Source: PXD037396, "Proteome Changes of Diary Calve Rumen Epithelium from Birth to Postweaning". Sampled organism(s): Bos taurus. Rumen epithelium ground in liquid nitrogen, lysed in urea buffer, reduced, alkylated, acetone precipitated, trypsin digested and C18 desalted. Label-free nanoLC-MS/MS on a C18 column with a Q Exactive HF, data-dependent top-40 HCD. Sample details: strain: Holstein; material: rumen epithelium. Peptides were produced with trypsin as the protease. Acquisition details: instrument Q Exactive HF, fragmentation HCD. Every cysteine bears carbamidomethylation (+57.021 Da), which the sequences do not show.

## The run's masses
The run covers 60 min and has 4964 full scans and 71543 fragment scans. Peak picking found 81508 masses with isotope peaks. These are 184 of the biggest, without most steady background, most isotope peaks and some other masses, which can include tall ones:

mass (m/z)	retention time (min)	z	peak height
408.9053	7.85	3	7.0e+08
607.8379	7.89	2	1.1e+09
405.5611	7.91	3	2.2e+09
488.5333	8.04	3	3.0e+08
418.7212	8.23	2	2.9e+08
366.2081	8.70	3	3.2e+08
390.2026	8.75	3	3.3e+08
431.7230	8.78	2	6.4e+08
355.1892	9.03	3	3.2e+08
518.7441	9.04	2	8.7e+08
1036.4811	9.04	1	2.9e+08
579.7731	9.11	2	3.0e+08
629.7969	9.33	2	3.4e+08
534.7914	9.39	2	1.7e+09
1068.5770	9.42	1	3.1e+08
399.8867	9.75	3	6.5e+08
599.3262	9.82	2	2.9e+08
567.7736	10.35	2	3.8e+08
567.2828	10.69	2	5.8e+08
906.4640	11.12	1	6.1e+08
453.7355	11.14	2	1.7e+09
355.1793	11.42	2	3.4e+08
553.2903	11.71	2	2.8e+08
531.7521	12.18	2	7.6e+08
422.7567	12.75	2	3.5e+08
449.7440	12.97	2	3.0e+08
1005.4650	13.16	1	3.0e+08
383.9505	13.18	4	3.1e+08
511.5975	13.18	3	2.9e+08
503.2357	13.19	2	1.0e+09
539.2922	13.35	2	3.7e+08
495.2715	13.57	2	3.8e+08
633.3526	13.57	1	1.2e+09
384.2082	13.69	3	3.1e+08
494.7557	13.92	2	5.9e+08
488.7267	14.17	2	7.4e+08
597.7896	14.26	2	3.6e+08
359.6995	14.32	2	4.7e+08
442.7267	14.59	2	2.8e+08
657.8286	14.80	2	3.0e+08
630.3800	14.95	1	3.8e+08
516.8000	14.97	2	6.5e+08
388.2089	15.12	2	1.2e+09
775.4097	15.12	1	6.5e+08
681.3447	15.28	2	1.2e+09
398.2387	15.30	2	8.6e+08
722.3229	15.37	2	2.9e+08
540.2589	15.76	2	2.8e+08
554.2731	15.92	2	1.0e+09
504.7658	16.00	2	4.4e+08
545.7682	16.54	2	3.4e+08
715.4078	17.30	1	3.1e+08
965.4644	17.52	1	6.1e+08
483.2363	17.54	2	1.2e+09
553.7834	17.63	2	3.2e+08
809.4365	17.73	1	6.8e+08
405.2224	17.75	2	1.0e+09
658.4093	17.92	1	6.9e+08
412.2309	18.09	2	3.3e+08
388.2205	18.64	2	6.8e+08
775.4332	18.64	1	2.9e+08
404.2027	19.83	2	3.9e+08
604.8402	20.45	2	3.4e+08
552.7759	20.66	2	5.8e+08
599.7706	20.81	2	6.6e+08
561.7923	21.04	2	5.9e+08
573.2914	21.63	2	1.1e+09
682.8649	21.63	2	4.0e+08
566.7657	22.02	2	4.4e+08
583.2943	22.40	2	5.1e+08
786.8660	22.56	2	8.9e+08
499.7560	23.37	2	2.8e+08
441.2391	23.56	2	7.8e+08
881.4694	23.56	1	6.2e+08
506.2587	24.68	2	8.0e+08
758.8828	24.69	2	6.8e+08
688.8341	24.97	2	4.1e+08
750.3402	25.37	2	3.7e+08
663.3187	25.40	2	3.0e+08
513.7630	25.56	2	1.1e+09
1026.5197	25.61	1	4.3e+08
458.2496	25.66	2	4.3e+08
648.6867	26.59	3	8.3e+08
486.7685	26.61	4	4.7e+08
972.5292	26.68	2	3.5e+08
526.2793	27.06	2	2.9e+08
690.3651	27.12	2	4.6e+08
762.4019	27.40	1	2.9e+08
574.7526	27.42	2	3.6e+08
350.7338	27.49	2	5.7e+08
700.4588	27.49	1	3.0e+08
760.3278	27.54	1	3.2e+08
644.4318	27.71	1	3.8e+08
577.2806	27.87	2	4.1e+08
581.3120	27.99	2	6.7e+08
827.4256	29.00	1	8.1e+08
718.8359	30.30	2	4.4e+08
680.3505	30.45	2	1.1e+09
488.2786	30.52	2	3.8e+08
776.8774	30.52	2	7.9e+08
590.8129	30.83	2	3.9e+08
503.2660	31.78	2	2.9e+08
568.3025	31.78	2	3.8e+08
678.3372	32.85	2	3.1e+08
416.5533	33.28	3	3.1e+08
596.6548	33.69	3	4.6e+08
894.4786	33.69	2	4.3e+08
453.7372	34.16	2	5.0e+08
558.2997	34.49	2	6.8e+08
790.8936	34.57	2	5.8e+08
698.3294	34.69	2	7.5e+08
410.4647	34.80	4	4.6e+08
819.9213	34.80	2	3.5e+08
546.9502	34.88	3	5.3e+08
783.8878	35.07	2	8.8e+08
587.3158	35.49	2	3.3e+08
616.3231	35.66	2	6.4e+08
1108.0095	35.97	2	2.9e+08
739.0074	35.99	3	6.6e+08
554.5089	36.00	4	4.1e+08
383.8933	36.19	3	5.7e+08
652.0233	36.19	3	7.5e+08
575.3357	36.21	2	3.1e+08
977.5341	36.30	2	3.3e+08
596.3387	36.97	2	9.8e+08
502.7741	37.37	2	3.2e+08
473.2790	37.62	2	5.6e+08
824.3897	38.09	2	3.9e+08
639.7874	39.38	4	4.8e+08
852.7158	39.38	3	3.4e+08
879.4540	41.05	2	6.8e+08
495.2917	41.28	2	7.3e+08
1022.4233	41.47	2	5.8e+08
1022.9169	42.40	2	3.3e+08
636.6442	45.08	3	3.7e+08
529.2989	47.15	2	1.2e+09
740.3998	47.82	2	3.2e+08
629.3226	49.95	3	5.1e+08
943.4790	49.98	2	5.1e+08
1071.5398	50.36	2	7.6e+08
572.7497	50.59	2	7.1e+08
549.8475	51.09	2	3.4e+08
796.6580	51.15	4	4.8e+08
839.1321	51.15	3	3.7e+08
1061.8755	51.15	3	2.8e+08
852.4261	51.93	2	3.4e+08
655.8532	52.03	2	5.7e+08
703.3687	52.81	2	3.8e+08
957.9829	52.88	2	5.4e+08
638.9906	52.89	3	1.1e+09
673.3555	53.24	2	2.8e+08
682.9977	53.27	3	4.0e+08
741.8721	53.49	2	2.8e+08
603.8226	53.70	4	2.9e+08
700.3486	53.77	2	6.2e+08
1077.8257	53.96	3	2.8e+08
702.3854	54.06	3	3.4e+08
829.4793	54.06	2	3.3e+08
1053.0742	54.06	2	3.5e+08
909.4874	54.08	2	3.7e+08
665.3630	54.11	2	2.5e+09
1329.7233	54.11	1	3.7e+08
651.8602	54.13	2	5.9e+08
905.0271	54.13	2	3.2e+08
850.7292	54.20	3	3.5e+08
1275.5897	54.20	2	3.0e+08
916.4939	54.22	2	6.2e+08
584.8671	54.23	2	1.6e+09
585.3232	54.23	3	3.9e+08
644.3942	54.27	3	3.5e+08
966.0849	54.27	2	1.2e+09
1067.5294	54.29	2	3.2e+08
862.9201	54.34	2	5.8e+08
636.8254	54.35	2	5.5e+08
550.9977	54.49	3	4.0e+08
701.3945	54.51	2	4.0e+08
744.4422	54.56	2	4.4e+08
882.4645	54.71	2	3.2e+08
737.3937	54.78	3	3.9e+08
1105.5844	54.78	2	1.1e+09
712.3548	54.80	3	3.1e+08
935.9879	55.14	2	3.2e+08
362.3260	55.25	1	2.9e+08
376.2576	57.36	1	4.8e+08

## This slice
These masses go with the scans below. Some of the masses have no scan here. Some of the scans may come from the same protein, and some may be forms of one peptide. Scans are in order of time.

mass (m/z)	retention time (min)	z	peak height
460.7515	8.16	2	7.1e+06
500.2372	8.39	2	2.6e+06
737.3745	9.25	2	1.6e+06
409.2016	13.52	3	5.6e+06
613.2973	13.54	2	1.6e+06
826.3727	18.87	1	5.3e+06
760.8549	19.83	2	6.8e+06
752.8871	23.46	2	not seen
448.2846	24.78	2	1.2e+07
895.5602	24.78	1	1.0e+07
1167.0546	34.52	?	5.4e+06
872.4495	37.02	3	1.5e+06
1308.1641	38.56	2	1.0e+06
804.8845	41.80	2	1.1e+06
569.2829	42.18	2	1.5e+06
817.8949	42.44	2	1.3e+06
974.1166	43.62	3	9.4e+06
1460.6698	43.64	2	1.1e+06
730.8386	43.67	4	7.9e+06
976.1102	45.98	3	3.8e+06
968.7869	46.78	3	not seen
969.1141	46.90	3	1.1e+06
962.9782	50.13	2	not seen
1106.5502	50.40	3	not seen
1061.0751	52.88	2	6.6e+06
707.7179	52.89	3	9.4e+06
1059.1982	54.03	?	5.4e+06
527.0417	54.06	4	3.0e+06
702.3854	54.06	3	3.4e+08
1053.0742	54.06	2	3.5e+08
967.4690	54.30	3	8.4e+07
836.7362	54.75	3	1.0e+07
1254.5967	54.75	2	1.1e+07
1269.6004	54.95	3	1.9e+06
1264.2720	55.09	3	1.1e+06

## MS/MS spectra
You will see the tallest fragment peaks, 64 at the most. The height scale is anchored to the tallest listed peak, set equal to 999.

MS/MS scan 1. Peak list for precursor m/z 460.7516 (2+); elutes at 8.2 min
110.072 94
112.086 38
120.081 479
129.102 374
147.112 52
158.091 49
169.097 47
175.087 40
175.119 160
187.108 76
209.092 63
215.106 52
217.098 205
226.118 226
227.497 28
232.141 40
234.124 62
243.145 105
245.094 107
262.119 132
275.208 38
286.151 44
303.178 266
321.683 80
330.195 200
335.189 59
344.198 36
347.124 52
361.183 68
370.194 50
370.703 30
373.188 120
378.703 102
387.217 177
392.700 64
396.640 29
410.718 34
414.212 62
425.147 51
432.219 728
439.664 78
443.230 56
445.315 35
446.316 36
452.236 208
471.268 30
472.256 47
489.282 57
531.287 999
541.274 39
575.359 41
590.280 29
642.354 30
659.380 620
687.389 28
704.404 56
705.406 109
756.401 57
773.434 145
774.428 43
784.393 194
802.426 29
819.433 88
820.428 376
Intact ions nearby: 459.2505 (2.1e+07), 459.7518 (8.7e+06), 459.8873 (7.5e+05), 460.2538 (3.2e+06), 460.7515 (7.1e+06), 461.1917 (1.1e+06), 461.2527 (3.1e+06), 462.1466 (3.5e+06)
Fragment matches: 175.12 y1 +R, 232.14 y2 +G, 303.18 y3 +A, 432.22 y4 +E, 531.29 y5 +V, 659.38 y6 +K, 330.20 y6²⁺, 773.43 y7 +N, 387.22 y7²⁺, 262.12 b2 +FN, 489.28 b4 +KV, 158.09 y1-NH3, 286.15 y3-NH3, 414.21 y4-H2O, 642.35 y6-NH3, 321.68 y6-NH3²⁺, 756.40 y7-NH3, 378.70 y7-NH3²⁺, 245.09 b2-NH3, 373.19 b3-NH3, 471.27 b4-H2O, 472.26 b4-NH3, 234.12 a2, 452.24 precursor-NH3²⁺, 243.15 NK internal, 112.09 R-NH3 immonium, 120.08 F immonium
Assignment: FNKVEAGR (confidence 99%)
Protein: Hydroxymethylglutaryl-CoA synthase, mitochondrial (HMGCS2, Q2KIE6)

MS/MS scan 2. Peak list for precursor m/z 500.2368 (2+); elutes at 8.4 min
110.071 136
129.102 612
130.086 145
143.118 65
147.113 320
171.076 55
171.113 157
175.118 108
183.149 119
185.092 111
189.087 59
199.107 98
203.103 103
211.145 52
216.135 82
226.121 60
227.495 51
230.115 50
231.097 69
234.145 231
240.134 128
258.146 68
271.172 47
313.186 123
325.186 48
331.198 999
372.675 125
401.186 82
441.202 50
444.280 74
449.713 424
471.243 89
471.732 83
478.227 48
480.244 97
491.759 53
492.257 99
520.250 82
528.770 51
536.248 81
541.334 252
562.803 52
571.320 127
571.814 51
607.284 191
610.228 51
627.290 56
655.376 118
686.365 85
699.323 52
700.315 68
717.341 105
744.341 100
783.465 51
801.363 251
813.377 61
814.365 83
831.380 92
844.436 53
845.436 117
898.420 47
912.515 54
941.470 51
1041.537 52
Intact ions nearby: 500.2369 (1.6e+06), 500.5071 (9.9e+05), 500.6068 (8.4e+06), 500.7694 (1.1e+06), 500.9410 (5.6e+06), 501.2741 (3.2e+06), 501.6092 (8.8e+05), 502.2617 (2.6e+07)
Fragment matches: 147.11 y1 +K, 536.25 y4 +CTQ, 607.28 y5 +A, 744.34 y6 +H, 372.68 y6²⁺, 801.36 y7 +G, 401.19 y7²⁺, 898.42 y8 +P, 449.71 y8²⁺, 199.11 b2 +TP, 129.10 y1-H2O, 130.09 y1-NH3, 258.15 y2-NH3, 441.20 y8-NH3²⁺, 171.11 a2, 110.07 H immonium
Assignment: TPGHACTQK (confidence 99%)
Protein: Fructose-bisphosphate aldolase (ALDOA, A0ABI0NJ70)

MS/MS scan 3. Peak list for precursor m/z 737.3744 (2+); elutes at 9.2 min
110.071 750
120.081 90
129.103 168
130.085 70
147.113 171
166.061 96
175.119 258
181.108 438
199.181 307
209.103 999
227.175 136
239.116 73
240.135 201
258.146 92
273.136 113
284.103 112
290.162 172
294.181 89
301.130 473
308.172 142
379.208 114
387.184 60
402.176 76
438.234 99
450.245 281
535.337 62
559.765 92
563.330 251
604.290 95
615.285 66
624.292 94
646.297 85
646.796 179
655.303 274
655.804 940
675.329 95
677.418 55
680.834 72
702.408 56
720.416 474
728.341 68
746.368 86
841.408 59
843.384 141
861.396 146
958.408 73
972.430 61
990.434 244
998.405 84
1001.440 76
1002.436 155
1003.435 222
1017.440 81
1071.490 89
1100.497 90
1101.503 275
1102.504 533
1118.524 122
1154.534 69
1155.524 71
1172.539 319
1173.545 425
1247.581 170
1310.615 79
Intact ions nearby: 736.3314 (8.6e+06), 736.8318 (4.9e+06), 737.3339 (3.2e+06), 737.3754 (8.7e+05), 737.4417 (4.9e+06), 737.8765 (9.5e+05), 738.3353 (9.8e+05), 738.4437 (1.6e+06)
Fragment matches: 147.11 y1 +K, 604.29 y5, 675.33 y6 +A, 746.37 y7 +A, 861.40 y8 +D, 990.43 y9 +E, 1118.52 y10 +K, 559.77 y10²⁺, 1247.58 y11 +E, 624.29 y11²⁺, 680.83 y12²⁺ +I, 227.18 b2 +II, 129.10 y1-H2O, 130.09 y1-NH3, 258.15 y2-H2O, 387.18 y3-NH3, 843.38 y8-H2O, 972.43 y9-H2O, 1101.50 y10-NH3, 615.29 y11-H2O²⁺, 1310.62 b12-NH3, 655.80 b12-NH3²⁺, 199.18 a2
Assignment: IIEKEDAAAEQEK (confidence 99%)
Protein: Craniofacial development protein 2 (CFDP2, O02751)

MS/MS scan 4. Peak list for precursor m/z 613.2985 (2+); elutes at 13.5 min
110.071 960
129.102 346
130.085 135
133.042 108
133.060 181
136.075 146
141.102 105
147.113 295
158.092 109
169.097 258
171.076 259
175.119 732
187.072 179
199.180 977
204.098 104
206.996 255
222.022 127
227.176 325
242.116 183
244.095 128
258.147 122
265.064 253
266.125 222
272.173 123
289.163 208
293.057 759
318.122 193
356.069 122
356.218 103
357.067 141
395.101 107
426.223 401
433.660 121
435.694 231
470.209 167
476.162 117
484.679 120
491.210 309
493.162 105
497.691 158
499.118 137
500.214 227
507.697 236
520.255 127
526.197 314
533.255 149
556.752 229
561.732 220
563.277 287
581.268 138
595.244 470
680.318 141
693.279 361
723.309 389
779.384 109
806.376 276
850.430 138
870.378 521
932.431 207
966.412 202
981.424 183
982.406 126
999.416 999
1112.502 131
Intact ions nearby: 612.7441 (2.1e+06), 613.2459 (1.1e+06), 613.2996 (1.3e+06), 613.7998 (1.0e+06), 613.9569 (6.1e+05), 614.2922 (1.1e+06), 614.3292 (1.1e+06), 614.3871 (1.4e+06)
Fragment matches: 175.12 y1 +R, 289.16 y2 +N, 426.22 y3 +H, 563.28 y4 +H, 723.31 y5 +C, 870.38 y6 +F, 435.69 y6²⁺, 999.42 y7 +E, 500.21 y7²⁺, 1112.50 y8 +I, 556.75 y8²⁺, 227.18 b2 +LI, 356.22 b3 +E, 158.09 y1-NH3, 981.42 y7-H2O, 982.41 y7-NH3, 491.21 y7-H2O²⁺, 199.18 a2, 110.07 H immonium, 133.04 C(cam) immonium
Assignment: LIEFCHHNR (confidence 99%)
Protein: Craniofacial development protein 2 (CFDP2, O02751)

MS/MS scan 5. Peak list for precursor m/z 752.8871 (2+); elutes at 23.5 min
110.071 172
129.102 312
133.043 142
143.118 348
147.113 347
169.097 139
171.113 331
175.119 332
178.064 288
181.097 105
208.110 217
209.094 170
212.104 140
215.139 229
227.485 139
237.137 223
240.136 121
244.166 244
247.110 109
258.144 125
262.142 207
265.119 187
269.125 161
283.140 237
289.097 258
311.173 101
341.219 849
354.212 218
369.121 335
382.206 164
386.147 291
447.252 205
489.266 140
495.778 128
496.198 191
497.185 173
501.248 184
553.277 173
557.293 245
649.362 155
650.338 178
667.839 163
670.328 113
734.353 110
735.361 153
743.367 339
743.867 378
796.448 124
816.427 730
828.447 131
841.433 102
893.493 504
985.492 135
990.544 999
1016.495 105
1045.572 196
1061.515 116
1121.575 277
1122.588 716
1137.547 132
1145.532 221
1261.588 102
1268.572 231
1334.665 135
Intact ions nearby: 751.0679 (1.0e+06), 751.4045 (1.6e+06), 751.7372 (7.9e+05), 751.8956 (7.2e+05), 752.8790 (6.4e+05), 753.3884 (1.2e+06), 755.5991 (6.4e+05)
Fragment matches: 147.11 y1 +K, 262.14 y2 +D, 489.27 y4 +NL, 816.43 y7 +PMV, 1045.57 y9 +TK, 1334.67 y12 +SSD, 667.84 y12²⁺, 171.11 b2 +GL, 258.14 b3 +S, 1016.50 b10, 129.10 y1-H2O, 240.14 b3-H2O, 143.12 a2
Assignment: GLSSDTKPMVNLDK (confidence 99%)
Protein: SAP domain-containing ribonucleoprotein (CIP29, Q2TBX1)

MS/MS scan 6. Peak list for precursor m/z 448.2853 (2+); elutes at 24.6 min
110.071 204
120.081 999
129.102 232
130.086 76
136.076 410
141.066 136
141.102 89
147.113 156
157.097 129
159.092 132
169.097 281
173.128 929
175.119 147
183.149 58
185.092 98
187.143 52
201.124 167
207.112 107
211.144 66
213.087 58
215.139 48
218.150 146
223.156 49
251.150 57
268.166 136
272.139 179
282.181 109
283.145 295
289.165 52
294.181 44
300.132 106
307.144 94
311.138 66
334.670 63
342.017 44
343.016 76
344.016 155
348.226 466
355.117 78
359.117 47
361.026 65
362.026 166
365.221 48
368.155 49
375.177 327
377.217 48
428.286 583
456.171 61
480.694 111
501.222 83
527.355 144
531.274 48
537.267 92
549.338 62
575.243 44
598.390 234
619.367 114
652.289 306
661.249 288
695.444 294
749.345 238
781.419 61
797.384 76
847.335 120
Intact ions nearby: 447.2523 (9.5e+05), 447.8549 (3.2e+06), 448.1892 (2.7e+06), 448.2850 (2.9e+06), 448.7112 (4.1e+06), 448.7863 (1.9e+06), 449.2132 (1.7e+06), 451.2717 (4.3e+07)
Fragment matches: 147.11 y1 +K, 218.15 y2 +A, 428.29 y4 +PL, 527.36 y5 +V, 598.39 y6 +A, 695.44 y7 +P, 348.23 y7²⁺, 201.12 b2 +TV, 129.10 y1-H2O, 130.09 y1-NH3, 173.13 a2, 268.17 VPA internal, 282.18 PLA internal, 365.22 PAVP internal, 549.34 PAVPLA internal
Assignment: TVPAVPLAK (confidence 99%)
Protein: Hydroxymethylglutaryl-CoA synthase, mitochondrial (HMGCS2, Q2KIE6)

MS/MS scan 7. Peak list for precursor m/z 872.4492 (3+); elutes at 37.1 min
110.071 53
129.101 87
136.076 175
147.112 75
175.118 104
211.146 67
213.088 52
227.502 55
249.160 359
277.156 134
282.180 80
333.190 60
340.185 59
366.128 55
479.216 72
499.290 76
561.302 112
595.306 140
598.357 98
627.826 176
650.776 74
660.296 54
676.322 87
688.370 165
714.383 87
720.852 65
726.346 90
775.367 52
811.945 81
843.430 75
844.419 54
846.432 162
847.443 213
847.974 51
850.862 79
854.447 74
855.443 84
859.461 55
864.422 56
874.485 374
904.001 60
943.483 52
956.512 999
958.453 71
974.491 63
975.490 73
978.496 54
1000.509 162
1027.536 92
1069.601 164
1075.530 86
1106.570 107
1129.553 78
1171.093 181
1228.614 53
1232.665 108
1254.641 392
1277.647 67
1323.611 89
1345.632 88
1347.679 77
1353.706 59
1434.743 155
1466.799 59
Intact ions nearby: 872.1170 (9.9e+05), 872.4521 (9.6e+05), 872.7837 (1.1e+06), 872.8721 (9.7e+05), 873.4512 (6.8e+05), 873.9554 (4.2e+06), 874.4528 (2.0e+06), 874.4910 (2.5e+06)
Fragment matches: 175.12 y1 +R, 561.30 y5, 676.32 y6 +D, 846.43 y8 +GL, 974.49 y9 +Q, 1075.53 y10 +T, 1277.65 y12 +TT, 499.29 b5, 598.36 b6 +V, 975.49 y9 M+1
Assignment: VDKGVVPLAGTDGETTTQGLDGLSER (confidence 55%)
Protein: Fructose-bisphosphate aldolase (ALDOA, A0ABI0NJ70) (or a close relative), if the peptide is right

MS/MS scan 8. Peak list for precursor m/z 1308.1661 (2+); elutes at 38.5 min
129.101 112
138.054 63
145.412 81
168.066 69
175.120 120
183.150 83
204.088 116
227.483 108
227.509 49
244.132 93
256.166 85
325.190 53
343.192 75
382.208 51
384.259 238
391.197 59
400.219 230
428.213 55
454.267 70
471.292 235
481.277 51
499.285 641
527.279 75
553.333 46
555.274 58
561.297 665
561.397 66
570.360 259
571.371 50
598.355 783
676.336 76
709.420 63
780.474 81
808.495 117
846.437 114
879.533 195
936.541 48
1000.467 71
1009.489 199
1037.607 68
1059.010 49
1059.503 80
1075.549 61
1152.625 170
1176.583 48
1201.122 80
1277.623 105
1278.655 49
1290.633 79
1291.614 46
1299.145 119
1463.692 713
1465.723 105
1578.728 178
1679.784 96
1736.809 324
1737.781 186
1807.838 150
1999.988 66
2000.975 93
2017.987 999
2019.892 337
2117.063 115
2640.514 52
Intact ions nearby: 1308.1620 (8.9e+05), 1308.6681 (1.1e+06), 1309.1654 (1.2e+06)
Fragment matches: 175.12 y1 +R, 391.20 y3 +SE, 561.30 y5 +GL, 676.34 y6 +D, 846.44 y8 +GL, 1075.55 y10 +TQ, 1176.58 y11 +T, 1277.62 y12 +T, 1463.69 y14 +GE, 1578.73 y15 +D, 1679.78 y16 +T, 1736.81 y17 +G, 1807.84 y18 +A, 2017.99 y20 +PL, 1009.49 y20²⁺, 2117.06 y21 +V, 1059.01 y21²⁺, 1201.12 y24²⁺ +KGV, 343.19 b3 +VDK, 400.22 b4 +G, 499.29 b5 +V, 598.36 b6 +V, 808.50 b8 +PL, 879.53 b9 +A, 936.54 b10 +G, 1037.61 b11 +T, 1152.63 b12 +D, 1999.99 y20-H2O, 2000.98 y20-NH3, 1000.47 y20-H2O²⁺, 325.19 b3-H2O, 382.21 b4-H2O, 481.28 b5-H2O, 471.29 a5, 570.36 a6, 1299.15 precursor-H2O²⁺, 244.13 DK internal, 256.17 GVV internal, 384.26 KGVV internal, 1059.50 y21²⁺ M+1
Assignment: VDKGVVPLAGTDGETTTQGLDGLSER (confidence 99%)
Protein: Fructose-bisphosphate aldolase (ALDOA, A0ABI0NJ70) (or a close relative)

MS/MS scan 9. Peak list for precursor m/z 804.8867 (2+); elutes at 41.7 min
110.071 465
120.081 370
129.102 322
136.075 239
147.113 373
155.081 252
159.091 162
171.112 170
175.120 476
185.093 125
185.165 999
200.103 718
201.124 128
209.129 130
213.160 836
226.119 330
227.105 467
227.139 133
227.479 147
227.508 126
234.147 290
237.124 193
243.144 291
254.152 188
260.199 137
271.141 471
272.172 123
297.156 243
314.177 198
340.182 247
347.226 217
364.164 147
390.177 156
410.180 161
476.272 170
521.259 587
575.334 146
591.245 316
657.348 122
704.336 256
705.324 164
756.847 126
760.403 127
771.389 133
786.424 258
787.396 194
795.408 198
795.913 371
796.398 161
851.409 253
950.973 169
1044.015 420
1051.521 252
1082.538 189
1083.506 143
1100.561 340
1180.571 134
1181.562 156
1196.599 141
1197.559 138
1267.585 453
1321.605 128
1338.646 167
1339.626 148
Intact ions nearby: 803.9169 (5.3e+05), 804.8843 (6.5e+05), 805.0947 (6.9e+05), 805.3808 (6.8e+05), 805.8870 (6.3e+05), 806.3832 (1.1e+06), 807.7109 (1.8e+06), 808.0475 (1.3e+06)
Fragment matches: 390.18 y3 +HAY, 591.25 y5 +SN, 704.34 y6 +I, 851.41 y7 +F, 1051.52 y9 +SL, 1180.57 y10 +E, 1267.59 y11 +S, 1338.65 y12 +A, 705.32 y13²⁺ +A, 200.10 b3 +AGA, 271.14 b4 +A, 1321.61 y12-NH3, 1339.63 b14-NH3, 243.14 a4, 410.18 SNHA internal, 110.07 H immonium, 120.08 F immonium, 136.08 Y immonium
Assignment: AGAAASESLFISNHAY (confidence 99%)
Protein: Fructose-bisphosphate aldolase (ALDOA, A0ABI0NJ70)

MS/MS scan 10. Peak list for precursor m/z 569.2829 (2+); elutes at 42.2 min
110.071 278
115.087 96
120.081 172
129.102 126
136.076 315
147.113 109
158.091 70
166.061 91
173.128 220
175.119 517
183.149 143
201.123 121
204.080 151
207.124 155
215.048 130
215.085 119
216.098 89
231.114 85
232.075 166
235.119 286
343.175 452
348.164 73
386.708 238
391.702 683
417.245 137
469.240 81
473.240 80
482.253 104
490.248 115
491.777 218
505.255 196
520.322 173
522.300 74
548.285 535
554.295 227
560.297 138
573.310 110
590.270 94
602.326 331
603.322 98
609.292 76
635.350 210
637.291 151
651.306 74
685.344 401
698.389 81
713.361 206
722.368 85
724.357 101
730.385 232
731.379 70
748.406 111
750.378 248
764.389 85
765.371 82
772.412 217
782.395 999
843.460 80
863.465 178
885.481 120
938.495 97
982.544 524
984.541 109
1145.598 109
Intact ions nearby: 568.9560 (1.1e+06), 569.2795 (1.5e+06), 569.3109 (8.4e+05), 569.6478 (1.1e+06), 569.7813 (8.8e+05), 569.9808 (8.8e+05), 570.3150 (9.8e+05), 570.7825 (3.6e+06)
Fragment matches: 175.12 y1 +R, 417.25 y3 +EL, 750.38 y6 +FGE, 216.10 b2 +NT, 158.09 y1-NH3, 120.08 F immonium
Assignment: NTTAFGEELR (confidence 90%)
Protein: Ribonuclease P protein subunit p38 (RPP38, Q32LC1)
Further peaks fit a co-eluting peptide: VGDDHLLLLQGEQLR (3+, m/z 569.31): 602.33 y5, 637.29 b6, 730.39 y6, 863.47 b8

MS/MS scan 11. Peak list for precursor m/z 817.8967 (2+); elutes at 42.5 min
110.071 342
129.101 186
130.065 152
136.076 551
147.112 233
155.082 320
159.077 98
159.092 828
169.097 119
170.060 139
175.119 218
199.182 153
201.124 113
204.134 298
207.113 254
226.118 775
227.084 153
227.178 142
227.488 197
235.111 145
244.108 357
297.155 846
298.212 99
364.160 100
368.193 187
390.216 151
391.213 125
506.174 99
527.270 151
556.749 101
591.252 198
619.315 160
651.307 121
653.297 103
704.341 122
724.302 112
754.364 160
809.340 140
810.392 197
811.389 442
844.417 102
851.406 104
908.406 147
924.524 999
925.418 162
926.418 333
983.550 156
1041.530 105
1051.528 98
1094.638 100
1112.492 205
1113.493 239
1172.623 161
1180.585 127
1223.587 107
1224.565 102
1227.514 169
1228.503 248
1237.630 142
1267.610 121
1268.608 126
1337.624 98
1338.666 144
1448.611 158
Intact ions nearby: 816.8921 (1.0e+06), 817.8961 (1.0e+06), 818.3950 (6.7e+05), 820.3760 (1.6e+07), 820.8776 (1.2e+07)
Relative to scan 9, the neutral mass is about 26.02 Da heavier. Shared peaks include that scan's y5, y6, y7, y9 and y11. Moved by the same mass: scan 9's b3 to 226.12, b4 to 297.16.
Fragment matches: 591.25 y5, 704.34 y6 +I, 851.41 y7 +F, 1051.53 y9 +SL, 1267.61 y11 +SE, 155.08 b2 +[Delta:H(2)C(2)]-AG, 226.12 b3 +A, 297.16 b4 +A, 368.19 b5 +A, 653.30 b8-H2O, 110.07 H immonium, 136.08 Y immonium, 1268.61 y11 M+1
Assignment: [Delta:H(2)C(2)]-AGAAASESLFISNHAY (confidence 90%)
Protein: Fructose-bisphosphate aldolase (ALDOA, A0ABI0NJ70)

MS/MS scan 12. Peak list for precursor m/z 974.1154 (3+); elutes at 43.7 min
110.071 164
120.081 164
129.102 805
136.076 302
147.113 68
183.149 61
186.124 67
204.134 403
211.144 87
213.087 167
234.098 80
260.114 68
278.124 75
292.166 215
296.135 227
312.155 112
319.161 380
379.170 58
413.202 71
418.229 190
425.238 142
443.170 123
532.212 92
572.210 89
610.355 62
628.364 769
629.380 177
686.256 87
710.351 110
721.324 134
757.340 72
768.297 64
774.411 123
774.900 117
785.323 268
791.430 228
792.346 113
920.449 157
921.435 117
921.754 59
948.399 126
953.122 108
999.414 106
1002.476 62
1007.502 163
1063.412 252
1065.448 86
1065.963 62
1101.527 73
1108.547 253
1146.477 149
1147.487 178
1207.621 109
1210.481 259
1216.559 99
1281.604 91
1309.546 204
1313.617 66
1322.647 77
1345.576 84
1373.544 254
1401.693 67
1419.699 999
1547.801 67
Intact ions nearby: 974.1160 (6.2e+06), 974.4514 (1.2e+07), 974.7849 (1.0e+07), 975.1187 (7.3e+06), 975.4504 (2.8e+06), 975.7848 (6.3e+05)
Fragment matches: 147.11 y1 +K, 204.13 y2 +G, 319.16 y3 +D, 418.23 y4 +V, 628.36 y6 +PL, 791.43 y7 +Y, 1007.50 y9 +SE, 1108.55 y10 +T, 1207.62 y11 +V, 1322.65 y12 +D, 1419.70 y13 +P, 710.35 y13²⁺, 1547.80 y14 +K, 296.14 b3 +GTH, 443.17 b4 +M[Oxidation], 572.21 b5 +E, 686.26 b6 +N, 785.32 b7 +V, 1063.41 b9 +YD, 532.21 b9²⁺, 1210.48 b10 +F, 1373.54 b11 +Y, 1065.45 b18²⁺, 129.10 y1-H2O, 186.12 y2-H2O, 610.36 y6-H2O, 1401.69 y13-H2O, 278.12 b3-H2O, 379.17 b4-CH4SO, 213.09 b4-H2O²⁺, 721.32 b7-CH4SO, 768.30 b7-NH3, 999.41 b9-CH4SO, 1146.48 b10-CH4SO, 1309.55 b11-CH4SO, 183.15 PL-CO internal, 211.14 PL internal, 292.17 YK internal, 312.16 PDV internal, 413.20 PDVT internal, 425.24 PLVD internal, 110.07 H immonium, 120.08 F immonium, 136.08 Y immonium, 1147.49 b10-CH4SO M+1
Assignment: GTHM[Oxidation]ENVYDFYKPDVTSEYPLVDGK (confidence 99%)
Protein: Hydroxymethylglutaryl-CoA synthase, mitochondrial (HMGCS2, Q2KIE6)

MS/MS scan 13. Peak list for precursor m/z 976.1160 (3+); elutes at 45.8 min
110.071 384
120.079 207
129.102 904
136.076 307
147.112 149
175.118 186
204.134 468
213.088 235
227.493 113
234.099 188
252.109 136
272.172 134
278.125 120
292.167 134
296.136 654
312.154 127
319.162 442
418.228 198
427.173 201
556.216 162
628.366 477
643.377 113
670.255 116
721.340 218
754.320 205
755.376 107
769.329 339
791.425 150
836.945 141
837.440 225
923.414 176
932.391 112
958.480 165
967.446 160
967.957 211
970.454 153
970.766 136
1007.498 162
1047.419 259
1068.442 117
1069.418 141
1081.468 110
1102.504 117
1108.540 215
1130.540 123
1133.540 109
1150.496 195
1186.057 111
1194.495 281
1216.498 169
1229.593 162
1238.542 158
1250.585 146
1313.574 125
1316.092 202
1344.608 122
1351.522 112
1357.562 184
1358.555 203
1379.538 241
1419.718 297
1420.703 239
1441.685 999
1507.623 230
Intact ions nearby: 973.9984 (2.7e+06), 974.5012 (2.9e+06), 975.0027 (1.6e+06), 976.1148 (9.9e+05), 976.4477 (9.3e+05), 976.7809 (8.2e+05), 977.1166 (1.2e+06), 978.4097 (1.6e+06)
Against scan 12, the neutral mass is about 6.00 Da heavier. Shared peaks include scan 12's y1, y2, y3, y4, y6, y7, y9 and y10. Moved by the same mass, divided by the ion's charge: that scan's b18²⁺ to 1068.44.
Fragment matches: 147.11 y1 +K, 204.13 y2 +G, 319.16 y3 +D, 418.23 y4 +V, 628.37 y6 +PL, 791.43 y7 +Y, 1007.50 y9 +SE, 1108.54 y10 +T, 1344.61 y12 +D[Cation:Na]V, 1441.69 y13 +P, 721.34 y13²⁺, 1186.06 y20²⁺, 1250.59 y21²⁺ +E, 1316.09 y22²⁺ +M, 923.41 y23³⁺ +H, 296.14 b3 +GTH, 427.17 b4 +M, 556.22 b5 +E, 670.26 b6 +N, 769.33 b7 +V, 932.39 b8 +Y, 1047.42 b9 +D, 1194.50 b10 +F, 1357.56 b11 +Y, 1068.44 b18²⁺, 129.10 y1-H2O, 278.13 b3-H2O, 970.45 precursor-NH3³⁺, 292.17 YK internal, 110.07 H immonium, 120.08 F immonium, 136.08 Y immonium, 1358.56 b11 M+1
Assignment: GTHMENVYDFYKPDVTSEYPLVDGK plus a sodium ion in place of a proton (+21.982 Da), site not determined (confidence 90%)
Protein: Hydroxymethylglutaryl-CoA synthase, mitochondrial (HMGCS2, Q2KIE6)

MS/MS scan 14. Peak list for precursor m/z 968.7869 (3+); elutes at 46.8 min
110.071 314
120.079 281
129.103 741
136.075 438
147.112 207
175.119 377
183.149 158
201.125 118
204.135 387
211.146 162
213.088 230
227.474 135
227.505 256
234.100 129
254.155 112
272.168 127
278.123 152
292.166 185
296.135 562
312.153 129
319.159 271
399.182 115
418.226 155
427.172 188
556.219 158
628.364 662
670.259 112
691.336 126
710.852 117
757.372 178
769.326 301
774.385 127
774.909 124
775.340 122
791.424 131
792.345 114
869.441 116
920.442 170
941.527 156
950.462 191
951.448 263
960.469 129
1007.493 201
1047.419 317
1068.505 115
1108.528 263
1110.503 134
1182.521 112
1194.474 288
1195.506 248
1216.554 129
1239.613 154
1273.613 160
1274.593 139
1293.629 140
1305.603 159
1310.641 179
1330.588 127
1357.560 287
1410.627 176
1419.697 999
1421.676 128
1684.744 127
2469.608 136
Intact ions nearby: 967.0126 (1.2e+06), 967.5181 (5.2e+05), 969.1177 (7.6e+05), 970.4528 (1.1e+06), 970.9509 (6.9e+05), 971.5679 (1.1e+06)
Compared with scan 12, this peptide measures about 15.99 Da lighter. Recurring here: that scan's y1, y2, y3, y4, y6, y7, y9 and y13. Shifted by that mass: that scan's b5 to 556.22, b6 to 670.26, b7 to 769.33, b9 to 1047.42, b10 to 1194.47.
Fragment matches: 147.11 y1 +K, 204.14 y2 +G, 319.16 y3 +D, 418.23 y4 +V, 628.36 y6 +PL, 791.42 y7 +Y, 1007.49 y9 +SE, 1419.70 y13, 1068.51 y18²⁺, 296.14 b3 +GTH, 427.17 b4 +M, 556.22 b5 +E, 670.26 b6 +N, 769.33 b7 +V, 1047.42 b9 +YD, 1194.47 b10 +F, 1357.56 b11 +Y, 129.10 y1-H2O, 1305.60 y12-NH3, 278.12 b3-H2O, 399.18 a4, 213.09 PD internal, 292.17 YK internal, 312.15 PDV internal, 110.07 H immonium, 120.08 F immonium, 136.08 Y immonium
Assignment: GTHMENVYDFYKPDVTSEYPLVDGK (confidence 99%)
Protein: Hydroxymethylglutaryl-CoA synthase, mitochondrial (HMGCS2, Q2KIE6)

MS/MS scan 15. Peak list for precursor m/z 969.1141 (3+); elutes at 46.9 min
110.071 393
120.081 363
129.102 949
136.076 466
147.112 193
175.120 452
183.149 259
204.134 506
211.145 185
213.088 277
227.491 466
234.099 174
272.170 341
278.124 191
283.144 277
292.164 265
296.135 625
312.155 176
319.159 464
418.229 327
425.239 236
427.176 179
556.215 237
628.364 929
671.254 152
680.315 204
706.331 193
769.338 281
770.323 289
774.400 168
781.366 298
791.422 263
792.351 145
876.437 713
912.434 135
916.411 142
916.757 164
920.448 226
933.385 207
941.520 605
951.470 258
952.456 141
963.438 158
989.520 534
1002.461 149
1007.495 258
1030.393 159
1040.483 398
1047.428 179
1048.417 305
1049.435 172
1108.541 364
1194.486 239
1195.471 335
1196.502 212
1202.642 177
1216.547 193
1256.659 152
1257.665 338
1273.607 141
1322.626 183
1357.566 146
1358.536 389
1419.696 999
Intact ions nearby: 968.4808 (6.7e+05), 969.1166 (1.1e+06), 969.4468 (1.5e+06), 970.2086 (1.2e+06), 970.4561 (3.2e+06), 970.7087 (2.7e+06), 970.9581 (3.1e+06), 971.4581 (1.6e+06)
Compared with scan 14, the neutral mass is about 0.98 Da heavier. Recurring here: that scan's y1, y2, y3, y4, y6, y7, y9 and y13. Shifted by that mass: that scan's b6 to 671.25, b7 to 770.32, b9 to 1048.42, b10 to 1195.47, b11 to 1358.54.
Fragment matches: 147.11 y1 +K, 204.13 y2 +G, 319.16 y3 +D, 418.23 y4 +V, 628.36 y6 +PL, 791.42 y7 +Y, 1007.50 y9 +SE, 1108.54 y10 +T, 1322.63 y12 +DV, 1419.70 y13 +P, 774.40 y14²⁺ +K, 296.14 b3 +GTH, 427.18 b4 +M, 556.22 b5 +E, 671.25 b6 +N[Deamidated], 770.32 b7 +V, 933.39 b8 +Y, 1048.42 b9 +D, 1195.47 b10 +F, 1358.54 b11 +Y, 792.35 b13²⁺ +KP, 129.10 y1-H2O, 920.45 y16-H2O²⁺, 278.12 b3-H2O, 1030.39 b9-H2O, 1049.44 b18-NH3²⁺, 963.44 precursor-NH3³⁺, 183.15 PL-CO internal, 211.15 PL internal, 213.09 PD internal, 292.16 YK internal, 312.16 PDV internal, 425.24 PLVD internal, 110.07 H immonium, 120.08 F immonium, 136.08 Y immonium
Assignment: GTHMEN[Deamidated]VYDFYKPDVTSEYPLVDGK (confidence 95%)
Protein: Hydroxymethylglutaryl-CoA synthase, mitochondrial (HMGCS2, Q2KIE6)

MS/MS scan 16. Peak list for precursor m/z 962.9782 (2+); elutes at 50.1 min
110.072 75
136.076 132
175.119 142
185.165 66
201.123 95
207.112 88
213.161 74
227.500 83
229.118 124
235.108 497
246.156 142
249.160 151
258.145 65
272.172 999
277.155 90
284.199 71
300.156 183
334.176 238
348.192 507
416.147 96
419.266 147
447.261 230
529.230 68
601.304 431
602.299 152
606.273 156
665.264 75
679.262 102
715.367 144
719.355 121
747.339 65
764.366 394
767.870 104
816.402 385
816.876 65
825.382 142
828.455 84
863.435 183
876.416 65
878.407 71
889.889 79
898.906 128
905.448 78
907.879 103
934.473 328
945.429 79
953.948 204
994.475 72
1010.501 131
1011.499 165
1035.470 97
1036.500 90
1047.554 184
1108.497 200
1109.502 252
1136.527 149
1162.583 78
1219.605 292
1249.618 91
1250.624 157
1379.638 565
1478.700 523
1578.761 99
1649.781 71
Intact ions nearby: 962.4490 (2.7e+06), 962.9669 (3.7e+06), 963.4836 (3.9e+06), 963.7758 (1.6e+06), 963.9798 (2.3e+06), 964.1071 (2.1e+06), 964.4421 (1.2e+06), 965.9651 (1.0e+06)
Fragment matches: 175.12 y1 +R, 246.16 y2 +A, 601.30 y6, 764.37 y7 +Y, 863.44 y8 +V, 934.47 y9 +A, 1047.55 y10 +I, 1162.58 y11 +D, 1219.61 y12 +G, 1379.64 y13 +C, 1478.70 y14 +V, 235.11 b2 +YA, 348.19 b3 +L, 447.26 b4 +V, 878.41 b8, 747.34 y7-NH3, 207.11 a2, 419.27 a4, 185.17 LV-CO internal, 201.12 DI-CO internal, 213.16 LV internal, 229.12 DI internal, 284.20 ALV internal, 300.16 DIA internal, 334.18 AVY internal, 136.08 Y immonium
Assignment: YALVVCGDIAVYPSGNAR (confidence 99%)
Protein: Hydroxymethylglutaryl-CoA synthase, mitochondrial (HMGCS2, Q2KIE6)

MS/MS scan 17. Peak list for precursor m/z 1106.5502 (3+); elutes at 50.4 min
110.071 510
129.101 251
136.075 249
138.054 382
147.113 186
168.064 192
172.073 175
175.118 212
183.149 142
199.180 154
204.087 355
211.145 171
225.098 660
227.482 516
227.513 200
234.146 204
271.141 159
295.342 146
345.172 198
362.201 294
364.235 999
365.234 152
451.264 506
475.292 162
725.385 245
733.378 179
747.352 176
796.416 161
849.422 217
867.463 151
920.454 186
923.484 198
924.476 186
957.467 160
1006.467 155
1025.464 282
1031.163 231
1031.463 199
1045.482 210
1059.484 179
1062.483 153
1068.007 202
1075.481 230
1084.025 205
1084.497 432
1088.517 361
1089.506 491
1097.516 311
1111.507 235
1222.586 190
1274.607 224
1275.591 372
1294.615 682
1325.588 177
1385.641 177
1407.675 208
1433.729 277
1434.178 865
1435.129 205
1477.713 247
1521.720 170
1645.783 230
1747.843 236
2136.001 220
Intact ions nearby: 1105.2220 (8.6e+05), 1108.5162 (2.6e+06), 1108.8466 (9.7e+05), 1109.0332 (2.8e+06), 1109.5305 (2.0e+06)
Fragment matches: 147.11 y1 +K, 234.15 y2 +S, 362.20 y3 +Q, 475.29 y4 +I, 725.39 y6 +SY, 796.42 y7 +A, 867.46 y8 +A, 1111.51 y10 +DE, 1274.61 y11 +Y, 1645.78 y15, 2136.00 y19, 1385.64 y24²⁺, 1434.18 y25²⁺ +P, 1477.71 y26²⁺ +S, 364.24 b3 +IIH, 451.26 b4 +S, 129.10 y1-H2O, 345.17 y3-NH3, 1059.48 y19-H2O²⁺, 199.18 a2, 110.07 H immonium, 136.08 Y immonium
Assignment: IIHSPLTICFPEYTGAN[Deamidated]KYDEAASYIQSK (confidence 55%); alternatively IIHSPLTICFPEYTGANKYDEAASYIQSK picked at isotope +1 (confidence 25%)
Protein: Guanine nucleotide-binding protein G(i) subunit alpha-2 (GNAI2, F6RQC9), if the peptide is right

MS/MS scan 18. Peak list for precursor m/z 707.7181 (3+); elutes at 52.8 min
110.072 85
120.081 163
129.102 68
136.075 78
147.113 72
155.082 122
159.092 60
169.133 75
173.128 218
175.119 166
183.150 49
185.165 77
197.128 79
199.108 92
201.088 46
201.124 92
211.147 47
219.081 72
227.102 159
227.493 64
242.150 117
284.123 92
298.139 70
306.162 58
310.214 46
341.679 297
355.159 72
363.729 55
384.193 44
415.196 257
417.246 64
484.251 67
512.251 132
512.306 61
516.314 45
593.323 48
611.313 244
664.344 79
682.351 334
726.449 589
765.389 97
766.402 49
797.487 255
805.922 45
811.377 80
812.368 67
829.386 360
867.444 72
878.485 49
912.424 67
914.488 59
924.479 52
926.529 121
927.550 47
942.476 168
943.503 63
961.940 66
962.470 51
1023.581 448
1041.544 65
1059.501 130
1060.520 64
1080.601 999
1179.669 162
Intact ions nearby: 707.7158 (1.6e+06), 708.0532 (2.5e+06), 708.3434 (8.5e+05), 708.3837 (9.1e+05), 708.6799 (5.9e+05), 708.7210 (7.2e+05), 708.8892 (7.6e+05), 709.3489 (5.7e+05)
Fragment matches: 175.12 y1 +R, 417.25 y3 +LE, 516.31 y4 +V, 726.45 y6 +PL, 363.73 y6²⁺, 797.49 y7 +A, 926.53 y8 +E, 1023.58 y9 +P, 1080.60 y10 +G, 1179.67 y11 +V, 199.11 b2 +PT, 512.25 b7, 611.31 b8 +V, 682.35 b9 +A, 829.39 b10 +M[Oxidation], 942.48 b11 +L, 1041.54 b12 +V, 664.34 b9-H2O, 765.39 b10-CH4SO, 811.38 b10-H2O, 484.25 a7, 155.08 GP internal, 201.09 EA internal, 219.08 AM[Oxidation] internal, 227.10 PE internal, 242.15 AVA internal, 284.12 GPE internal, 298.14 PEA internal, 310.21 PLV internal, 355.16 GPEA internal
Assignment: PTGGAGAVAM[Oxidation]LVGPEAPLVLER (confidence 99%)
Protein: Hydroxymethylglutaryl-CoA synthase, mitochondrial (HMGCS2, Q2KIE6)

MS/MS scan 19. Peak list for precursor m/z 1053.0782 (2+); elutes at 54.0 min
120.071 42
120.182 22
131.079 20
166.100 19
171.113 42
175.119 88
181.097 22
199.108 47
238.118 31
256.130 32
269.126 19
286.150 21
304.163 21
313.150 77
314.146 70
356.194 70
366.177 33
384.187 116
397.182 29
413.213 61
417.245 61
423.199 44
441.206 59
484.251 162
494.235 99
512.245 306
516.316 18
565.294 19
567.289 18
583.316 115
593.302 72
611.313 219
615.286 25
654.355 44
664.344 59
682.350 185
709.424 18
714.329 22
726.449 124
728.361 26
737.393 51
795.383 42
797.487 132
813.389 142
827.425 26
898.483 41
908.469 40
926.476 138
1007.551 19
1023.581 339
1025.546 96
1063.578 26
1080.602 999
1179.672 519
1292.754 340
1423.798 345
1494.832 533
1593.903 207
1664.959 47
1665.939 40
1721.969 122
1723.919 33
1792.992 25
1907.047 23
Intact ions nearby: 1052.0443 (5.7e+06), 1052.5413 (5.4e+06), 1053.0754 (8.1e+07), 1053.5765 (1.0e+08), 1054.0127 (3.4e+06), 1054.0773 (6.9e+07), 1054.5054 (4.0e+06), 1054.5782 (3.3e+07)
Against scan 18, the neutral mass is about 15.99 Da lighter. Recurring here: that scan's y1, y3, y4, y6, y7, y9, y10 and y11. Shifted by that mass: that scan's b10 to 813.39, b11 to 926.48, b12 to 1025.55.
Fragment matches: 175.12 y1 +R, 304.16 y2 +E, 417.25 y3 +L, 516.32 y4 +V, 726.45 y6 +PL, 797.49 y7 +A, 1023.58 y9 +PE, 1080.60 y10 +G, 1179.67 y11 +V, 1292.75 y12 +L, 1423.80 y13 +M, 1494.83 y14 +A, 1593.90 y15 +V, 1721.97 y17 +GA, 1792.99 y18 +A, 1907.05 y20 +GG, 199.11 b2 +PT, 256.13 b3 +G, 313.15 b4 +G, 384.19 b5 +A, 441.21 b6 +G, 512.25 b7 +A, 611.31 b8 +V, 682.35 b9 +A, 813.39 b10 +M, 926.48 b11 +L, 1025.55 b12 +V, 286.15 y2-H2O, 709.42 y6-NH3, 1063.58 y10-NH3, 181.10 b2-H2O, 238.12 b3-H2O, 366.18 b5-H2O, 423.20 b6-H2O, 494.24 b7-H2O, 593.30 b8-H2O, 664.34 b9-H2O, 795.38 b10-H2O, 908.47 b11-H2O, 171.11 a2, 356.19 a5, 413.21 a6, 484.25 a7, 583.32 a8, 654.36 a9, 898.48 a11
Assignment: PTGGAGAVAMLVGPEAPLVLER (confidence 99%)
Protein: Hydroxymethylglutaryl-CoA synthase, mitochondrial (HMGCS2, Q2KIE6)

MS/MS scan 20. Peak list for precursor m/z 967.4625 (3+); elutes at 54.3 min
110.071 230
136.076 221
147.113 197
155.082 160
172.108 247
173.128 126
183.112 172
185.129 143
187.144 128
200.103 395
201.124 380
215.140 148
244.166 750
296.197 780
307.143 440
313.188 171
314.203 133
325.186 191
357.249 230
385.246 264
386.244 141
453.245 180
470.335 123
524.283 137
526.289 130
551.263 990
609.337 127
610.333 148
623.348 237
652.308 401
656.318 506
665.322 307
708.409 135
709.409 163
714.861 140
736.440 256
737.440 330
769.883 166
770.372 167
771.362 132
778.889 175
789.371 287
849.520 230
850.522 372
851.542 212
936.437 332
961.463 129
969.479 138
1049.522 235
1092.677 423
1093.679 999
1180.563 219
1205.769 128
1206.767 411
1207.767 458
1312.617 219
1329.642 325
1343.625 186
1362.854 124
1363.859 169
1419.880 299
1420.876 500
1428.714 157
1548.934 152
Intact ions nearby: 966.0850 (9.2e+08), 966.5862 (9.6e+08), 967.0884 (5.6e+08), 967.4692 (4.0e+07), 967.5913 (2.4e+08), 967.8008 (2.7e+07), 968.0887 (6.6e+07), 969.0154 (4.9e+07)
Fragment matches: 147.11 y1 +K, 307.14 y2 +C, 551.26 y4 +PF, 652.31 y5 +T, 789.37 y6 +H, 936.44 y7 +F, 1049.52 y8 +I, 1180.56 y9 +M, 1343.63 y10 +Y, 200.10 b2 +QA, 1329.64 b12, 665.32 b12²⁺, 1428.71 b13 +V, 714.86 b13²⁺, 778.89 b14²⁺ +Q, 771.36 y6-H2O, 969.48 b9-NH3, 1312.62 b12-NH3, 656.32 b12-H2O²⁺, 769.88 b14-H2O²⁺, 770.37 b14-NH3²⁺, 172.11 a2, 961.46 precursor-NH3³⁺, 187.14 TL-CO internal, 215.14 TL internal, 110.07 H immonium, 136.08 Y immonium
Assignment: QAGIDRPFTLDDVQYMIFHTPFCK picked at isotope +1 (confidence 90%); alternatively QAGIDRPFTLDDVQ[Deamidated]YMIFHTPFCK (confidence 5%)
Protein: Hydroxymethylglutaryl-CoA synthase, mitochondrial (HMGCS2, Q2KIE6)

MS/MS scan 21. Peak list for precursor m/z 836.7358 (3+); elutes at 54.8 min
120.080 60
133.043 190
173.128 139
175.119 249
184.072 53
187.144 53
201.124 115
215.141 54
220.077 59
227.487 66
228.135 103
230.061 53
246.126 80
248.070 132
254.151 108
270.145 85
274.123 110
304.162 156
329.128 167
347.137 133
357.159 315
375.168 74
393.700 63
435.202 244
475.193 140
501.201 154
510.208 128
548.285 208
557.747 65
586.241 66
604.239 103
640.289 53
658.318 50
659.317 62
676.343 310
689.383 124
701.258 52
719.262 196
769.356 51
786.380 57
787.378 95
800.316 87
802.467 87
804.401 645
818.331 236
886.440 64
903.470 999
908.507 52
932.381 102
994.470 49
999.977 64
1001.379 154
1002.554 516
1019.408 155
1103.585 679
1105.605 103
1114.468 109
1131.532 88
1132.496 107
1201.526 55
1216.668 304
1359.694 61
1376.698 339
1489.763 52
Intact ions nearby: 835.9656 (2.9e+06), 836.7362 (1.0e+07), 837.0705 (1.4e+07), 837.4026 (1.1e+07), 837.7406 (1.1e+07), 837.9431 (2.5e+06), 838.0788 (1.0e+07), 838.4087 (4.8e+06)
Fragment matches: 175.12 y1 +R, 304.16 y2 +E, 435.20 y3 +M, 548.29 y4 +L, 676.34 y5 +Q, 804.40 y6 +Q, 903.47 y7 +V, 1103.59 y9 +TV, 1216.67 y10 +L, 1376.70 y11 +C, 248.07 b2 +CS, 347.14 b3 +V, 475.19 b4 +Q, 604.24 b5 +E, 719.26 b6 +D, 818.33 b7 +V, 932.38 b8 +N, 1019.41 b9 +S, 1132.50 b10 +L, 659.32 y5-NH3, 787.38 y6-NH3, 393.70 y6-H2O²⁺, 886.44 y7-NH3, 230.06 b2-H2O, 329.13 b3-H2O, 701.26 b6-H2O, 800.32 b7-H2O, 133.04 a1, 220.08 a2, 173.13 SL-CO internal, 187.14 LT-CO internal, 201.12 SL internal, 215.14 LT internal, 228.14 VQ internal, 246.13 LC-CO internal, 274.12 LC internal, 357.16 CLT-H2O internal, 375.17 CLT internal
Assignment: CSVQEDVNSLCLTVVQQLMER (confidence 99%)
Protein: Hydroxymethylglutaryl-CoA synthase, mitochondrial (HMGCS2, Q2KIE6)

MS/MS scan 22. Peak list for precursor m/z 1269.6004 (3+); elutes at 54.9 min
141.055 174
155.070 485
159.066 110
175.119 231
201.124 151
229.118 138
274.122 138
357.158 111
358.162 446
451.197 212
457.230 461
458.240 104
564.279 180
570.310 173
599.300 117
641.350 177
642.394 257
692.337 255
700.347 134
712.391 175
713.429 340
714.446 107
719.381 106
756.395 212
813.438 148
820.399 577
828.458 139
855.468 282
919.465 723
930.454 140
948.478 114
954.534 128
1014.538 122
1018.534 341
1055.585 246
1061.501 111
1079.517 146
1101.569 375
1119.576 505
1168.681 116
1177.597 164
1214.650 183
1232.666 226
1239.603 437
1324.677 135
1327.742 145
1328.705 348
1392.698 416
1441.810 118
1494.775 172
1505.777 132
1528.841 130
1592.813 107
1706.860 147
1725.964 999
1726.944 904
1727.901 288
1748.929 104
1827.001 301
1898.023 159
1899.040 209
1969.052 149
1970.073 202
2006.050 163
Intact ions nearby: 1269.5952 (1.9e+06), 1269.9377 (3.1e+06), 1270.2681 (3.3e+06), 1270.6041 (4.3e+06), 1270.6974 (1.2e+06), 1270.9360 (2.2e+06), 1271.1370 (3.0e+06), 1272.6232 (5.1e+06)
Fragment matches: 175.12 y1 +R, 451.20 y3 +M[Oxidation]E, 564.28 y4 +L, 692.34 y5 +Q, 820.40 y6 +Q, 919.47 y7 +V, 1018.53 y8 +V, 1119.58 y9 +T, 1232.67 y10 +L, 1392.70 y11 +C, 1505.78 y12 +L, 1592.81 y13 +S, 1706.86 y14 +N, 948.48 b9, 1079.52 b10 +M, 756.40 y6-CH4SO, 855.47 y7-CH4SO, 954.53 y8-CH4SO, 1055.59 y9-CH4SO, 1101.57 y9-H2O, 1214.65 y10-H2O, 1328.71 y11-CH4SO, 1061.50 b10-H2O
Assignment: YTVGLGQTQMGFCSVQEDVNSLCLTVVQQLM[Oxidation]ER (confidence 99%)
Protein: Hydroxymethylglutaryl-CoA synthase, mitochondrial (HMGCS2, Q2KIE6)

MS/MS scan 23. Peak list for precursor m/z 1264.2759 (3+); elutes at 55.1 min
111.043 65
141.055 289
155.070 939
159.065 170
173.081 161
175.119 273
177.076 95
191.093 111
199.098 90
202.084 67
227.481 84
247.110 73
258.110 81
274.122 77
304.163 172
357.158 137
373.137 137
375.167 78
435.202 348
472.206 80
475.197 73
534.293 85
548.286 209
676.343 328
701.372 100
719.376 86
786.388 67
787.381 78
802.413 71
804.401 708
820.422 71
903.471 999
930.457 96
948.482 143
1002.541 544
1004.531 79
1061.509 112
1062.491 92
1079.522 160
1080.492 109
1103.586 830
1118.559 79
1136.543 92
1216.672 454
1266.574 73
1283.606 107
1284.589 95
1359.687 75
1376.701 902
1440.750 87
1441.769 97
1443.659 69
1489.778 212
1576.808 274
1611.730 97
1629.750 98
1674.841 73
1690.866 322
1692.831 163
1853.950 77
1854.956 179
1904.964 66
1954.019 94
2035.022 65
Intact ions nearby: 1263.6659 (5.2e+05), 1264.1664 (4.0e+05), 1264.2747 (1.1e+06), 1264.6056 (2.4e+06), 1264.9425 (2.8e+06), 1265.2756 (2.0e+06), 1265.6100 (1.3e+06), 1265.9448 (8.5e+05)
Against scan 22, the neutral mass is about 15.97 Da lighter. Shared peaks include that scan's b9, b10 and y1. Shifted by that mass: scan 22's y7 to 903.47, y8 to 1002.54, y9 to 1103.59, y10 to 1216.67, y11 to 1376.70.
Fragment matches: 175.12 y1 +R, 304.16 y2 +E, 435.20 y3 +M, 548.29 y4 +L, 676.34 y5 +Q, 804.40 y6 +Q, 903.47 y7 +V, 1002.54 y8 +V, 1103.59 y9 +T, 1216.67 y10 +L, 1376.70 y11 +C, 1489.78 y12 +L, 1576.81 y13 +S, 1690.87 y14 +N, 1904.96 y16 +DV, 534.29 b5, 719.38 b7 +GQ, 820.42 b8 +T, 948.48 b9 +Q, 1079.52 b10 +M, 1136.54 b11 +G, 1283.61 b12 +F, 1443.66 b13 +C, 1629.75 b15 +SV, 786.39 y6-H2O, 787.38 y6-NH3, 1359.69 y11-NH3, 247.11 b2-H2O, 701.37 b7-H2O, 802.41 b8-H2O, 930.46 b9-H2O, 1061.51 b10-H2O, 1062.49 b10-NH3, 1266.57 b12-NH3, 1611.73 b15-H2O, 202.08 NS internal, 258.11 QE internal, 274.12 LC internal, 357.16 CLT-H2O internal, 373.14 QED internal, 375.17 CLT internal, 472.21 VQED internal, 475.20 CSVQ internal
Assignment: YTVGLGQTQMGFCSVQEDVNSLCLTVVQQLMER (confidence 99%)
Protein: Hydroxymethylglutaryl-CoA synthase, mitochondrial (HMGCS2, Q2KIE6)

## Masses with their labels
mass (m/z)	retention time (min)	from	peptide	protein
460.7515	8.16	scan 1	FNKVEAGR	HMGCS2
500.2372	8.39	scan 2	TPGHACTQK	ALDOA
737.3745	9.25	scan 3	IIEKEDAAAEQEK	CFDP2
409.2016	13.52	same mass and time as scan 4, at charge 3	LIEFCHHNR	CFDP2
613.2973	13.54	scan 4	LIEFCHHNR	CFDP2
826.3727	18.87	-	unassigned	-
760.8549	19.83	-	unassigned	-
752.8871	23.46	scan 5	GLSSDTKPMVNLDK	CIP29
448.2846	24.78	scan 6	TVPAVPLAK	HMGCS2
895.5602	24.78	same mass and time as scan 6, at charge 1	TVPAVPLAK	HMGCS2
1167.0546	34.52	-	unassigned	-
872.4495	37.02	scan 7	VDKGVVPLAGTDGETTTQGLDGLSER (uncertain)	ALDOA (or a close relative), if the peptide is right
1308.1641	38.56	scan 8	VDKGVVPLAGTDGETTTQGLDGLSER	ALDOA (or a close relative)
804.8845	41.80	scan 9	AGAAASESLFISNHAY	ALDOA
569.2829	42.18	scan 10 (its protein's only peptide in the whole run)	NTTAFGEELR	RPP38 (rests on one peptide)
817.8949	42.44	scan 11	[Delta:H(2)C(2)]-AGAAASESLFISNHAY	ALDOA
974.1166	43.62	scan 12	GTHM[Oxidation]ENVYDFYKPDVTSEYPLVDGK	HMGCS2
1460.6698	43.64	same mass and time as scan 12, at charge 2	GTHM[Oxidation]ENVYDFYKPDVTSEYPLVDGK	HMGCS2
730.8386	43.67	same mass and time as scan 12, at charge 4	GTHM[Oxidation]ENVYDFYKPDVTSEYPLVDGK	HMGCS2
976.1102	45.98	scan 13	GTHMENVYDFYKPDVTSEYPLVDGK plus a sodium ion in place of a proton (+21.982 Da), site not determined	HMGCS2
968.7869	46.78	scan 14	GTHMENVYDFYKPDVTSEYPLVDGK	HMGCS2
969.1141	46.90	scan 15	GTHMEN[Deamidated]VYDFYKPDVTSEYPLVDGK	HMGCS2
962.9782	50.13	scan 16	YALVVCGDIAVYPSGNAR	HMGCS2
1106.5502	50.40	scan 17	IIHSPLTICFPEYTGAN[Deamidated]KYDEAASYIQSK (uncertain)	GNAI2, if the peptide is right
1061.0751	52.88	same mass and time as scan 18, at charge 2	PTGGAGAVAM[Oxidation]LVGPEAPLVLER	HMGCS2
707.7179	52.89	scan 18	PTGGAGAVAM[Oxidation]LVGPEAPLVLER	HMGCS2
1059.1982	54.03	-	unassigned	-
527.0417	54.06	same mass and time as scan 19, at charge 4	PTGGAGAVAMLVGPEAPLVLER	HMGCS2
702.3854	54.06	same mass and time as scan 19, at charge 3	PTGGAGAVAMLVGPEAPLVLER	HMGCS2
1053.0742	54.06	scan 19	PTGGAGAVAMLVGPEAPLVLER	HMGCS2
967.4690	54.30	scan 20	QAGIDRPFTLDDVQYMIFHTPFCK picked at isotope +1	HMGCS2
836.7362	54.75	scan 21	CSVQEDVNSLCLTVVQQLMER	HMGCS2
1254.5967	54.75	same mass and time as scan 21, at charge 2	CSVQEDVNSLCLTVVQQLMER	HMGCS2
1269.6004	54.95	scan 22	YTVGLGQTQMGFCSVQEDVNSLCLTVVQQLM[Oxidation]ER	HMGCS2
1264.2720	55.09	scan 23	YTVGLGQTQMGFCSVQEDVNSLCLTVVQQLMER	HMGCS2

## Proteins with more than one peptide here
- Scans 1, 6, 12, 13, 14, 15, 16, 18, 19, 20, 21, 22 and 23: 8 peptides of Hydroxymethylglutaryl-CoA synthase, mitochondrial (HMGCS2, Q2KIE6). These scans cover residues 38-46, 76-116, 189-228, 232-256 and 283-306 of its 508 residues.
- Scans 2, 8, 9 and 11: 3 peptides of Fructose-bisphosphate aldolase (ALDOA, A0ABI0NJ70). These scans cover residues 190-215, 316-324 and 430-445 of its 445 residues. 1 of the peptides could also come from a close relative. Scan 7 may belong here too.
- Scans 3 and 4: 2 peptides of Craniofacial development protein 2 (CFDP2, O02751). These scans cover residues 85-97 and 411-419 of its 592 residues.